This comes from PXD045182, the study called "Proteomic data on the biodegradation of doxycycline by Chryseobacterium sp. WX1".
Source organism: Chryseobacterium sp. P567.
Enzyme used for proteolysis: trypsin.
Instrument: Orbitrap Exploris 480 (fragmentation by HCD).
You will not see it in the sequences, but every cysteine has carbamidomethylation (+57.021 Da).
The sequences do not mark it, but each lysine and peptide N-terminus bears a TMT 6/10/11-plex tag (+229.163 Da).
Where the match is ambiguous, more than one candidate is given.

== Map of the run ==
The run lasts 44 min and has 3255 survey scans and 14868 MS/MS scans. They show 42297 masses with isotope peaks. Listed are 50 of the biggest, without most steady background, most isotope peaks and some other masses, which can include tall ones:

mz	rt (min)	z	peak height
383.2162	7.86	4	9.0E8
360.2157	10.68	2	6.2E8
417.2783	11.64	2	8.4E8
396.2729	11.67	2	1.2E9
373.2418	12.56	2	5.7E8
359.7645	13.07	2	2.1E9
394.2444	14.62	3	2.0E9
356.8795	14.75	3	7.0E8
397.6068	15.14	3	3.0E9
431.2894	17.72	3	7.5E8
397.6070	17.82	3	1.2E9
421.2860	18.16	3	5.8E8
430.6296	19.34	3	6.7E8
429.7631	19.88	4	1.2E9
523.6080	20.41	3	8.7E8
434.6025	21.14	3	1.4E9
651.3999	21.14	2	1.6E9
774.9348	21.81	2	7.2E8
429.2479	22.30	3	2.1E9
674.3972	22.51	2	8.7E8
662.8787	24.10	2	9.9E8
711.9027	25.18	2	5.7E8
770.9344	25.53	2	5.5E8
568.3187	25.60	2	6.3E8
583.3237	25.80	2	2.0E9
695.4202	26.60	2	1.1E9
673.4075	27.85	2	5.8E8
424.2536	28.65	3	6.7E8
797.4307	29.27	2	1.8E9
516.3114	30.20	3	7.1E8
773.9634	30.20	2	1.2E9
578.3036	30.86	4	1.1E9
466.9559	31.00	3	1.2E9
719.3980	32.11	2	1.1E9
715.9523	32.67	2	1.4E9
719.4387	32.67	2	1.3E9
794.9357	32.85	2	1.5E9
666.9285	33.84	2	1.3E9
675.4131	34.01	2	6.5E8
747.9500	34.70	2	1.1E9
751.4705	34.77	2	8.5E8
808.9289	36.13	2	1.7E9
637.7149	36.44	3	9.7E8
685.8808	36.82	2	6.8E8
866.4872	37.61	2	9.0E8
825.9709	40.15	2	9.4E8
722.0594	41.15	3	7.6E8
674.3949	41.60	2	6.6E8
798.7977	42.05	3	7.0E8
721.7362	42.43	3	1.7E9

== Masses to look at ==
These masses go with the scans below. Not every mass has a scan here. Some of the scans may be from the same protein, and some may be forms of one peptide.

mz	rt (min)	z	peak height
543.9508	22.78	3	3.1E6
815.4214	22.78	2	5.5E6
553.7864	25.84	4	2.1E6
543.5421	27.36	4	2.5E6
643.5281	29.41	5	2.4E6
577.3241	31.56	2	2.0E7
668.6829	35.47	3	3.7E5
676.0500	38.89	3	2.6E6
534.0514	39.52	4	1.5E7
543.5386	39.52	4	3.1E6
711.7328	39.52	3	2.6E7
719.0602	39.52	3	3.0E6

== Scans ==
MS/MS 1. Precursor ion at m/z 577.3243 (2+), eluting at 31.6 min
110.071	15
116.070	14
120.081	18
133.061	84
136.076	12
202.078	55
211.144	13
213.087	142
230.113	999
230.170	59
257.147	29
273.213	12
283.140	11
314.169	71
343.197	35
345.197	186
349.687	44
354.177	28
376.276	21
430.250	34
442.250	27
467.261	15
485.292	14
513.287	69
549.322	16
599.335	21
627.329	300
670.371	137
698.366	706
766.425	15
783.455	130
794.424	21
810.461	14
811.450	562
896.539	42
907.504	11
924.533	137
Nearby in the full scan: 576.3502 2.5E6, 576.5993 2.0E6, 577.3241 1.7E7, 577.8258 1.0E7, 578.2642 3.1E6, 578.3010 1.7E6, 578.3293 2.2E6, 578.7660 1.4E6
Peptide: DPANALLPN (near certain)
Protein: fumarylacetoacetase (fahA, A0A5R9PT98, Chryseobacterium indologenes)
Annotated peaks:
133.06 y1
211.14 int LP
213.09 y2-NH3
230.11 y2
230.17 tag ion
283.14 int PAN
343.20 y3
345.20 b1
354.18 int PANA
442.25 b2
467.26 int PANAL
485.29 a3
513.29 b3
599.34 a4
627.33 b4
670.37 a5
698.37 b5
783.46 a6
794.42 b6-NH3
811.45 b6
896.54 a7
907.50 b7-NH3
924.53 b7

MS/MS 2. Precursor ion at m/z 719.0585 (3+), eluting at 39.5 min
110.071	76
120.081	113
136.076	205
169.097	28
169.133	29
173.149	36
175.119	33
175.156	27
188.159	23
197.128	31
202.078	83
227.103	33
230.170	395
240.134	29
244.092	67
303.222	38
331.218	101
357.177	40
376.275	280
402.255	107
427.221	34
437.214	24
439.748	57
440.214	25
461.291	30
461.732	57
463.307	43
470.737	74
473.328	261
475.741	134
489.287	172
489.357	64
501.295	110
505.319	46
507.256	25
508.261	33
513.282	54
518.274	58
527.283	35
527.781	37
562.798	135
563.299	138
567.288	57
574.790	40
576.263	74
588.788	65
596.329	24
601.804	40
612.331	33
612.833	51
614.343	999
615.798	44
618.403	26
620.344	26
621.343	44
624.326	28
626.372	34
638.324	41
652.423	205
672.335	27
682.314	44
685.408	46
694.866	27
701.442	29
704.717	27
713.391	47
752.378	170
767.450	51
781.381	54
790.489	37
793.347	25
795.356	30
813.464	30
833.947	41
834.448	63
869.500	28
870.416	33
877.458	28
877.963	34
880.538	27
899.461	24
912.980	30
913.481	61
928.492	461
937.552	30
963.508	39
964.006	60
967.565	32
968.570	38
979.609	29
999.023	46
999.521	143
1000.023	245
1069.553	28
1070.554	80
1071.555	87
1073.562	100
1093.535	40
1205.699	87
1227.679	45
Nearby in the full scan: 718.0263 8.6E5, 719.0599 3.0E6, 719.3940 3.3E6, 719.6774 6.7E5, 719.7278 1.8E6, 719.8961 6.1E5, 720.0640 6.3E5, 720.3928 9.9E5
Peptide: TASPVQDPEVLDYLK and a sodium ion in place of a proton (+21.982 Da), position not fixed by the fragments (very likely)
Protein: fumarylacetoacetase (fahA, A0A5R9PT98, Chryseobacterium indologenes)
Annotated peaks:
136.08 immonium Y
230.17 tag ion
303.22 a1
331.22 b1
376.28 y1
402.26 b2
440.21 int PVQD
461.29 a3
489.29 b3
489.36 y2
576.26 int PE[Cation:Na]VLD
614.34 y8++
652.42 y3
685.41 b5
713.39 parent-NH3+++
767.45 y4
813.46 b6
833.95 y12++
834.45 y12++ iso1
877.46 y13++
877.96 y13++ iso1
880.54 y5
912.98 y14++
913.48 y14++ iso1
928.49 b7
979.61 y6
1227.68 y8

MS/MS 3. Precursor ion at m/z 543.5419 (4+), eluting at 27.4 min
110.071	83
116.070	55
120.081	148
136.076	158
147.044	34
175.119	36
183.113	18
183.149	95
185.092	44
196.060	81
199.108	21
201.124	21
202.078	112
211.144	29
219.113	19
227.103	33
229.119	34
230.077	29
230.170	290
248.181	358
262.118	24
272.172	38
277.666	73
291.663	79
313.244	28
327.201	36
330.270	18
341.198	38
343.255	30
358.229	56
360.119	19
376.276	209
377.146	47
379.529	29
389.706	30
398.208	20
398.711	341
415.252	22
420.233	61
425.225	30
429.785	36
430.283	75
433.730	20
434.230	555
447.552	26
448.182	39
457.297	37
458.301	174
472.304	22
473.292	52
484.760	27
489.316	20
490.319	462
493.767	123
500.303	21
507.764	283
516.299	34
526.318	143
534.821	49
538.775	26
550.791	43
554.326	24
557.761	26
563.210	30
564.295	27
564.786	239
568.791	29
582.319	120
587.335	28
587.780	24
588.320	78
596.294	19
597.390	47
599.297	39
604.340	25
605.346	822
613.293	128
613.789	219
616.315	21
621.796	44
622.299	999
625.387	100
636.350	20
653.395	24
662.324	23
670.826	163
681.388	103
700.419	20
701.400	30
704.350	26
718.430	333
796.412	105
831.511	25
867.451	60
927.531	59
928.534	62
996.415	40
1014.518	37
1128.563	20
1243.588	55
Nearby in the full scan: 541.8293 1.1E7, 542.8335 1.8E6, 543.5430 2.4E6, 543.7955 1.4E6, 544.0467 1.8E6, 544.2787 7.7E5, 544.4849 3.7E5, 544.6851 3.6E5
Peptide: ASGHVDAFNDPLIDNK (near certain)
Protein: Glycine--tRNA ligase (glyQS, A0A1Z3W6S5, Chryseobacterium indologenes)
Annotated peaks:
110.07 immonium H
120.08 immonium F
183.15 int PL-CO
201.12 int ID-CO
211.14 int PL
219.11 int AF
229.12 int ID
230.08 int ND
230.17 tag ion
262.12 int FN
291.66 b4++
341.20 b5++
376.28 y1
377.15 int FND
389.71 b6-H2O++
398.71 b6++
425.23 b7-H2O++
434.23 b7++
448.18 int DAFN
473.29 y2-NH3
490.32 y2
507.76 b8++
554.33 a4
564.79 b9++
582.32 b4
587.34 y3-H2O
588.32 y3-NH3
605.35 y3
613.29 b10-H2O++
613.79 b10-NH3++
622.30 b10++
653.40 a5
670.83 b11++
681.39 b5
700.42 y4-H2O
701.40 y4-NH3
718.43 y4
796.41 b6
831.51 y5
867.45 b7
1014.52 b8
1128.56 b9
1243.59 b10

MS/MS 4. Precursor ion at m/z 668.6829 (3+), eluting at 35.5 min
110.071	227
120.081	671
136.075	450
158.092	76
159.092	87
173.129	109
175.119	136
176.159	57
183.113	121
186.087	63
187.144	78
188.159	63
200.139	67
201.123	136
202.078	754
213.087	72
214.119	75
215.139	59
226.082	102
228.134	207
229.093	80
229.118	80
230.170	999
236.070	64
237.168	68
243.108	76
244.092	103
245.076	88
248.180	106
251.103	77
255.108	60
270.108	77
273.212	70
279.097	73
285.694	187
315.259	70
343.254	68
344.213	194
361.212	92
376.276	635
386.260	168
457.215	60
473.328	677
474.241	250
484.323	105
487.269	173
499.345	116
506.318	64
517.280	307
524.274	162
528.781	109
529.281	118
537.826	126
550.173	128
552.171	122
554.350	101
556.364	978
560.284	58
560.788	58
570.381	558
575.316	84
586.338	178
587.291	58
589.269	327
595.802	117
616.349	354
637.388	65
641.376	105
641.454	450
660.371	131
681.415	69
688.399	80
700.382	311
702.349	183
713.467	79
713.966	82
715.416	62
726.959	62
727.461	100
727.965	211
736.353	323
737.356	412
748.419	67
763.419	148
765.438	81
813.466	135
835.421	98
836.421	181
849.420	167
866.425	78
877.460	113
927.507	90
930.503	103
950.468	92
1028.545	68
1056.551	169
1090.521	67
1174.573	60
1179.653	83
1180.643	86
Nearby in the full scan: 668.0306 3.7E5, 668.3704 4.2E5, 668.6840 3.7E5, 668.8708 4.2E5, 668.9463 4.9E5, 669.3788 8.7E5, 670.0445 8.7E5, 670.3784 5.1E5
Peptide: EQVNLNEVFLN[Deamidated]ANNR (near certain)
Protein: AAA family ATPase (EU348_08175, A0A411DLA8, Chryseobacterium indologenes)
Annotated peaks:
120.08 immonium F
158.09 y1-NH3
175.12 y1
230.17 tag ion
457.22 y4-NH3
474.24 y4
487.27 b2
586.34 b3
587.29 y10-H2O++
589.27 y5
700.38 b4
702.35 y6
813.47 b5
849.42 y7
927.51 b6
1056.55 b7

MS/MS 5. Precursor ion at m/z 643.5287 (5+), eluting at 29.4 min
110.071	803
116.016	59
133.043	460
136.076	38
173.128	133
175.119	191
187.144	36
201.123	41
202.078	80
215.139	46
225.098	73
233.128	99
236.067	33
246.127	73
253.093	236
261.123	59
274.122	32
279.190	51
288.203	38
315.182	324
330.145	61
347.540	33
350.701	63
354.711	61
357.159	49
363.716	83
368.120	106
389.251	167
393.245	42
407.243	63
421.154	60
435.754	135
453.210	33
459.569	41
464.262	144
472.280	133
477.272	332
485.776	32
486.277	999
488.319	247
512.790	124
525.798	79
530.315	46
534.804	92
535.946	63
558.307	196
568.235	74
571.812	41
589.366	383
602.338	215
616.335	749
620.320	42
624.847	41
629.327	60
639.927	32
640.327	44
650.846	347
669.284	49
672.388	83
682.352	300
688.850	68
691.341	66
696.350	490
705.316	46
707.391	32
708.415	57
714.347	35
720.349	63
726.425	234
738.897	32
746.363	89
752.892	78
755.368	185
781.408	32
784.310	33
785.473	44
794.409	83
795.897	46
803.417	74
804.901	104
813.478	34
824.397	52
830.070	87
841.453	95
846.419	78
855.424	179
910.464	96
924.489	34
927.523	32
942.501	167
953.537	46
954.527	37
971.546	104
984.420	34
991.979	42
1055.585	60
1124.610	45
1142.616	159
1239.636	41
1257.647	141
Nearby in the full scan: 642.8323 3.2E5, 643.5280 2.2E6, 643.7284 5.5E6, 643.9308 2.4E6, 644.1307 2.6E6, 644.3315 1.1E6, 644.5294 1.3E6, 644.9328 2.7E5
Peptide: RQDAIGTPYCITVDHDSLTDHTVTIR (near certain)
Protein: Glycine--tRNA ligase (glyQS, A0A1Z3W6S5, Chryseobacterium indologenes)
Annotated peaks:
110.07 immonium H
133.04 immonium C(cam)
136.08 immonium Y
173.13 int TV-CO
175.12 y1
187.14 int IT-CO
201.12 int TV
215.14 int IT
225.10 int DH-CO
233.13 int PY-CO
246.13 int CI-CO
253.09 int DH
261.12 int PY
274.12 int CI
288.20 y2
315.18 b3++
350.70 b4++
354.71 y6-H2O++
363.72 y6++
368.12 int DHD
389.25 y3
407.24 b5++
421.15 int PYC
435.75 b6++
453.21 int TVDH
477.27 b7-H2O++
486.28 b7++
488.32 y4
525.80 b8-H2O++
534.80 b8++
571.81 y10++
589.37 y5
616.34 b9++
620.32 y11-H2O++
629.33 y11++
639.93 parent-H2O^5
688.85 y12-H2O++
691.34 b16+++
696.35 b10++
708.42 y6-H2O
720.35 b17+++
726.43 y6
746.36 y13-H2O++
752.89 b11++
755.37 y13++
794.41 b12-H2O++
795.90 y14-H2O++
803.42 b12++
804.90 y14++
813.48 b5
830.07 b20+++
841.45 y7
846.42 y15-H2O++
855.42 y15++
910.46 b14++
924.49 y8-H2O
942.50 y8
953.54 b7-H2O
954.53 b7-NH3
971.55 b7
991.98 y17++
1055.59 y9
1124.61 y10-H2O
1142.62 y10
1239.64 y11-H2O
1257.65 y11

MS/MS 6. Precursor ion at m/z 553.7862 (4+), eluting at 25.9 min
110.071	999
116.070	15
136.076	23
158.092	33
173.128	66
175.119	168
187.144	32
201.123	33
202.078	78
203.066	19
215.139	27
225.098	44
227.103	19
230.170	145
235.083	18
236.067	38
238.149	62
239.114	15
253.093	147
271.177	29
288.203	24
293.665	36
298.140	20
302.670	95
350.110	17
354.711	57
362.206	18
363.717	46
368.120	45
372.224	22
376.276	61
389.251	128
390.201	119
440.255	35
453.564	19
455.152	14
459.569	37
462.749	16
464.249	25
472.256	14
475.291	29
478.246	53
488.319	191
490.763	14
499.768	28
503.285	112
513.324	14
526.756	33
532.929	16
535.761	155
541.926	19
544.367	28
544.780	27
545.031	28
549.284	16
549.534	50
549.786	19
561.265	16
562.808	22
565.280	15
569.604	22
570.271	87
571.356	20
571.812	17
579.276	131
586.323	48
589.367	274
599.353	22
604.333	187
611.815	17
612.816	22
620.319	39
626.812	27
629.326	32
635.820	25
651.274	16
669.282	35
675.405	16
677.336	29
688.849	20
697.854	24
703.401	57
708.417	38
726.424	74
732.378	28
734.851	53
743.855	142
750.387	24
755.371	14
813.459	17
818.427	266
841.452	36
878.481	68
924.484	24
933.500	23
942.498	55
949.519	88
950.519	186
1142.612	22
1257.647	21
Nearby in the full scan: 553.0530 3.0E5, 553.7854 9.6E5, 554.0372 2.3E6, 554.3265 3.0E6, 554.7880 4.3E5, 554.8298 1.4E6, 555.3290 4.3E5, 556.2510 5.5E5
Relative to scan 5, the neutral mass is about 1001.49 Da lighter. The peaks in common include that scan's y6++, y7, y8, y10, y10++, y11, y11++ and y13++.
Peptide: CITVDHDSLTDHTVTIR (near certain)
Protein: Glycine--tRNA ligase (glyQS, A0A1Z3W6S5, Chryseobacterium indologenes)
Annotated peaks:
110.07 immonium H
158.09 y1-NH3
173.13 int TV-CO
175.12 y1
187.14 int IT-CO
201.12 int TV
203.07 int DS
215.14 int IT
225.10 int DH-CO
230.17 tag ion
239.11 int HT
253.09 int DH
271.18 y2-NH3
288.20 y2
354.71 y6-H2O++
362.21 a1
363.72 y6++
368.12 int DHD
372.22 y3-NH3
389.25 y3
390.20 b1
455.15 int DHDS
462.75 y8-H2O++
475.29 a2
478.25 b6++
488.32 y4
503.29 b2
526.76 b7-H2O++
535.76 b7++
541.93 b12+++
549.28 parent-H2O++++
549.53 parent-NH3++++
549.79 parent-NH3++++ iso1
562.81 y10-H2O++
570.27 b8-H2O++
571.36 y5-H2O
571.81 y10++
579.28 b8++
586.32 b3-H2O
589.37 y5
604.33 b3
620.32 y11-H2O++
626.81 b9-H2O++
629.33 y11++
635.82 b9++
675.41 a4
677.34 b10-H2O++
688.85 y12-H2O++
697.85 y12++
703.40 b4
708.42 y6-H2O
726.42 y6
734.85 b11-H2O++
743.86 b11++
755.37 y13++
818.43 b5
841.45 y7
924.48 y8-H2O
942.50 y8
1142.61 y10
1257.65 y11

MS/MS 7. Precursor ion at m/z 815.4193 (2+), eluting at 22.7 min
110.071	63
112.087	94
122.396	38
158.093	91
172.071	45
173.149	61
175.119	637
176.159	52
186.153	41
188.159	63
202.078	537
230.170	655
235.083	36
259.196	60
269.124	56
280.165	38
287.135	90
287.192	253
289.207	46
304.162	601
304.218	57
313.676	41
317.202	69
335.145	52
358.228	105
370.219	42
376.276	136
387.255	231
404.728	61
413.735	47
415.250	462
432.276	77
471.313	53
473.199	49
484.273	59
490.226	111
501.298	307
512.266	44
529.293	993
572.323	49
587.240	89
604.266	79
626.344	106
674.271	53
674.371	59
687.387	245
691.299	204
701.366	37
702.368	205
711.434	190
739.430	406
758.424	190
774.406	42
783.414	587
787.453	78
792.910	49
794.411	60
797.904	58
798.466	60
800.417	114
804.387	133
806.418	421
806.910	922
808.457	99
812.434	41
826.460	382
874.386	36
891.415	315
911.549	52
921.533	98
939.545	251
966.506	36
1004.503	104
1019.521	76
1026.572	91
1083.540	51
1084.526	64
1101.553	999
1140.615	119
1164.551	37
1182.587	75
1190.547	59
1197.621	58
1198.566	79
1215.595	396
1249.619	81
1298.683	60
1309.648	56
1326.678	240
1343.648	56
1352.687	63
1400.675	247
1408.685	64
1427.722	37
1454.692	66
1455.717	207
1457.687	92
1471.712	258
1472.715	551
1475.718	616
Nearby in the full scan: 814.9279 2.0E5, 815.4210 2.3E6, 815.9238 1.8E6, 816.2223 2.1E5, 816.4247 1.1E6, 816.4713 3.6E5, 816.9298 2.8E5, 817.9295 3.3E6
Peptide: GQNPLSLSNGEER (near certain)
Protein: fumarylacetoacetase (fahA, A0A5R9PT98, Chryseobacterium indologenes)
Annotated peaks:
112.09 immonium R-NH3
158.09 y1-NH3
172.07 int NG
175.12 y1
230.17 tag ion
259.20 a1
287.14 y2-NH3
287.19 b1
304.16 y2
387.26 a2
415.25 b2
473.20 y4-NH3
490.23 y4
501.30 a3
512.27 b3-NH3
529.29 b3
587.24 y5-NH3
604.27 y5
626.34 b4
674.27 y6-NH3
691.30 y6
711.43 a5
739.43 b5
798.47 a6
804.39 y7
806.42 parent-H2O++
806.91 parent-NH3++
808.46 b6-H2O
826.46 b6
874.39 y8-NH3
891.42 y8
911.55 a7
921.53 b7-H2O
939.55 b7
1004.50 y9
1026.57 b8
1083.54 y10-H2O
1084.53 y10-NH3
1101.55 y10
1140.62 b9
1198.57 y11-NH3
1215.60 y11
1298.68 a11
1309.65 b11-NH3
1326.68 b11
1343.65 y12
1427.72 a12
1455.72 b12

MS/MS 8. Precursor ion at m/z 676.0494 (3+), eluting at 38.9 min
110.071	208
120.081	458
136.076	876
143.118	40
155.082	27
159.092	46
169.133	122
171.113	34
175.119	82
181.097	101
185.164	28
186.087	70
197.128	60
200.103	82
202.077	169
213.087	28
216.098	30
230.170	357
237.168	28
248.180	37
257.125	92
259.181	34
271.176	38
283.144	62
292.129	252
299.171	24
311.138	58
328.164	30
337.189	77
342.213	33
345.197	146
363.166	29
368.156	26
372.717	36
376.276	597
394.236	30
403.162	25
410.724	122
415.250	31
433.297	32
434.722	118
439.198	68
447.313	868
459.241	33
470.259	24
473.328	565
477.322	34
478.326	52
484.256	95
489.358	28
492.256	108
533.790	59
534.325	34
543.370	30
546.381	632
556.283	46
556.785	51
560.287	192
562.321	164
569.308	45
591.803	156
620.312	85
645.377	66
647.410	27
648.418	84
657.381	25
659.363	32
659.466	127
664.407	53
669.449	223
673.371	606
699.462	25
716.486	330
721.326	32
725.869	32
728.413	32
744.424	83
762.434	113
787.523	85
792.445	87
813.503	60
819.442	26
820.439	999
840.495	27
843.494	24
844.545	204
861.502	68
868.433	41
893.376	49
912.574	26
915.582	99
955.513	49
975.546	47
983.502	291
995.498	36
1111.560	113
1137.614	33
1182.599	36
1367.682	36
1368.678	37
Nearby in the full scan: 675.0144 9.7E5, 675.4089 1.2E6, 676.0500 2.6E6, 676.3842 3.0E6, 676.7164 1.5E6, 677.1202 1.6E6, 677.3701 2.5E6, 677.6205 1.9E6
Peptide: N[Deamidated]NTLFYQAGAGLVAK (near certain)
Protein: Anthranilate synthase component 1 (EU348_09005, A0A411DLS6, Chryseobacterium indologenes)
Annotated peaks:
120.08 immonium F
136.08 immonium Y
143.12 int GL-CO
171.11 int GL
186.09 int GAG
200.10 int QA
216.10 int NT
230.17 tag ion
257.13 int QAG
283.14 int FY-CO
292.13 int YQ
299.17 int GAGL
311.14 int FY
328.16 int QAGA
345.20 b1
363.17 int YQA
376.28 y1
439.20 int FYQ
447.31 y2
459.24 b2
546.38 y3
560.29 b3
645.38 a4
659.47 y4
673.37 b4
699.46 y5-NH3
716.49 y5
787.52 y6
792.45 a5
820.44 b5
844.55 y7
915.58 y8
955.51 a6
983.50 b6
1111.56 b7
1182.60 b8
1367.68 b11
1368.68 b11 iso1

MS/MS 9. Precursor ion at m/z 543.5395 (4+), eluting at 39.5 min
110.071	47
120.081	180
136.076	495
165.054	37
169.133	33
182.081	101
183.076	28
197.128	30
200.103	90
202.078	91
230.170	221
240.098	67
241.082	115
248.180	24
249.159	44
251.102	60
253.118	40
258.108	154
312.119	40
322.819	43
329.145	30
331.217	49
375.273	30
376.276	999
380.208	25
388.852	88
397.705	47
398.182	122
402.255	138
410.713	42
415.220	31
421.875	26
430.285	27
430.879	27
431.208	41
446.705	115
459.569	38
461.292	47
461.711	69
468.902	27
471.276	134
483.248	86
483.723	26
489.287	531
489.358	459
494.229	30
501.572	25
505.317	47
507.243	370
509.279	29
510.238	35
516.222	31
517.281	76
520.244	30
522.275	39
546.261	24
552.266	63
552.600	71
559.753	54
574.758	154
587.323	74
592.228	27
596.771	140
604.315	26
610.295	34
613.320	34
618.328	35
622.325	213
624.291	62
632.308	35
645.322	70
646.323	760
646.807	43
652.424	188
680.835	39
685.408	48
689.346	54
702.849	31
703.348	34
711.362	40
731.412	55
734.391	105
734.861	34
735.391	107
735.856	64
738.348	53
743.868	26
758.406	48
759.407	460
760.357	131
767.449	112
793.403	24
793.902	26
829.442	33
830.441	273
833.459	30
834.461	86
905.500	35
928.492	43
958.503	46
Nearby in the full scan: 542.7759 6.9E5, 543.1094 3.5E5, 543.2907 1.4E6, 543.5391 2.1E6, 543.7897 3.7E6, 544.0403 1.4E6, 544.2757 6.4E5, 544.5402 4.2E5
Relative to scan 2, this peptide measures about 15.98 Da heavier. Recurring here: that scan's b2, b3, b5, b7, y1, y2, y3 and y4. Moved by the same mass, divided by the ion's charge: that scan's y8++ to 622.33.
Peptide: TASPVQDPEVLDYLK with a potassium ion in place of a proton (+37.956 Da); the site is not settled (very likely)
Protein: fumarylacetoacetase (fahA, A0A5R9PT98, Chryseobacterium indologenes)
Annotated peaks:
136.08 immonium Y
230.17 tag ion
331.22 b1
376.28 y1
402.26 b2
461.29 a3
471.28 b3-H2O
489.29 b3
489.36 y2
613.32 y8-H2O++
622.33 y8++
652.42 y3
685.41 b5
734.86 y10-H2O++
743.87 y10++
767.45 y4
793.40 y11++
793.90 y11++ iso1
928.49 b7

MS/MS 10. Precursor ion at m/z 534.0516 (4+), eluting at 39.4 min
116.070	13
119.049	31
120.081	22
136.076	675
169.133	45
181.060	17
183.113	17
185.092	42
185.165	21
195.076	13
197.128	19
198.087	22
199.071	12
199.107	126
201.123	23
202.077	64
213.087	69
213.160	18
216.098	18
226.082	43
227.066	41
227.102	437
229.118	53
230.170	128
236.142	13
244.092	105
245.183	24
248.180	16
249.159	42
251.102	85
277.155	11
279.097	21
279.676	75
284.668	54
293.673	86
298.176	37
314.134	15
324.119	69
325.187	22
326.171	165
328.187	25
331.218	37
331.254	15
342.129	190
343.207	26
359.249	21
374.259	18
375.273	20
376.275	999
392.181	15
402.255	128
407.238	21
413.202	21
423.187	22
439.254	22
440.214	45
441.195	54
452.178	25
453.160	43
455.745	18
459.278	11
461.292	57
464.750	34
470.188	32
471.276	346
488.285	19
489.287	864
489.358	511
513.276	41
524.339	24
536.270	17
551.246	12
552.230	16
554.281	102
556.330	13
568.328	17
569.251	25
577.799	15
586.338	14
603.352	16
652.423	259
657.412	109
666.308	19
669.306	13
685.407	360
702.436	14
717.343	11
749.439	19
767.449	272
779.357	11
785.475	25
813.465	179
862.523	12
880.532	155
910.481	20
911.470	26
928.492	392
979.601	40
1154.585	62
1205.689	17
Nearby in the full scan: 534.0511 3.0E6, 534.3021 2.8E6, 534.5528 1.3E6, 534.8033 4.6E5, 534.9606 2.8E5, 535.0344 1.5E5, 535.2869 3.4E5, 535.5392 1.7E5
Against scan 2, the neutral mass is about 21.98 Da lighter. Shared peaks include scan 2's b6, b7, y1, y2, y3, y4, y5 and y6. Shifted by that mass, divided by the ion's charge: that scan's y8 to 1205.69, y8++ to 603.35.
Peptide: TASPVQDPEVLDYLK (near certain)
Protein: fumarylacetoacetase (fahA, A0A5R9PT98, Chryseobacterium indologenes)
Annotated peaks:
136.08 immonium Y
169.13 int PV-CO
185.09 int SP
185.17 int VL-CO
197.13 int PV
199.11 int PE-CO
201.12 int EV-CO
213.09 int DP
213.16 int VL
216.10 int QD-CO
227.10 int PE
229.12 int EV
230.17 tag ion
244.09 int QD
245.18 y2++
249.16 int YL-CO
251.10 int DY-CO
277.16 int YL
279.10 int DY
324.12 int DPE-H2O
325.19 int PVQ
326.17 int PEV
328.19 int VLD
331.22 b1
342.13 int DPE
359.25 y1-NH3
374.26 a2
376.28 y1
392.18 int LDY
402.26 b2
439.25 int PEVL
440.21 int PVQD
441.20 int DPEV
461.29 a3
470.19 int QDPE
471.28 b3-H2O
489.29 b3
489.36 y2
554.28 int PEVLD
568.33 b4-H2O
586.34 b4
603.35 y8++
652.42 y3
657.41 a5
666.31 int PVQDPE
685.41 b5
717.34 int PEVLDY
749.44 y4-H2O
767.45 y4
785.48 a6
813.47 b6
862.52 y5-H2O
880.53 y5
910.48 b7-H2O
911.47 b7-NH3
928.49 b7
979.60 y6
1154.59 b9
1205.69 y8

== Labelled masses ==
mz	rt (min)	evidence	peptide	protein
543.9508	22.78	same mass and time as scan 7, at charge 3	GQNPLSLSNGEER	fahA
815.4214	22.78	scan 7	GQNPLSLSNGEER	fahA
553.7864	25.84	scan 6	CITVDHDSLTDHTVTIR	glyQS
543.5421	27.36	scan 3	ASGHVDAFNDPLIDNK	glyQS
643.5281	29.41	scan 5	RQDAIGTPYCITVDHDSLTDHTVTIR	glyQS
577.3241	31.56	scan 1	DPANALLPN	fahA
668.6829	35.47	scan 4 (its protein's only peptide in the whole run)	EQVNLNEVFLN[Deamidated]ANNR	AAA family ATPase (A0A411DLA8) (rests on one peptide)
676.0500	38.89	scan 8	N[Deamidated]NTLFYQAGAGLVAK	Anthranilate synthase component 1 (A0A411DLS6)
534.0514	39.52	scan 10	TASPVQDPEVLDYLK	fahA
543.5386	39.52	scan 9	TASPVQDPEVLDYLK with a potassium ion in place of a proton (+37.956 Da); the site is not settled	fahA
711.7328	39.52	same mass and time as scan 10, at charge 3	TASPVQDPEVLDYLK	fahA
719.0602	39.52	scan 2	TASPVQDPEVLDYLK + a sodium ion in place of a proton (+21.982 Da) (site open)	fahA

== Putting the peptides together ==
- Scans 1, 2, 7, 9 and 10: 3 peptides of fumarylacetoacetase (fahA, A0A5R9PT98, Chryseobacterium indologenes). These scans cover residues 143-151, 274-288 and 368-380 of its 415 residues.
- Scans 3, 5 and 6: 3 peptides of Glycine--tRNA ligase (glyQS, A0A1Z3W6S5, Chryseobacterium indologenes). These scans cover residues 79-94 and 456-481 of its 513 residues.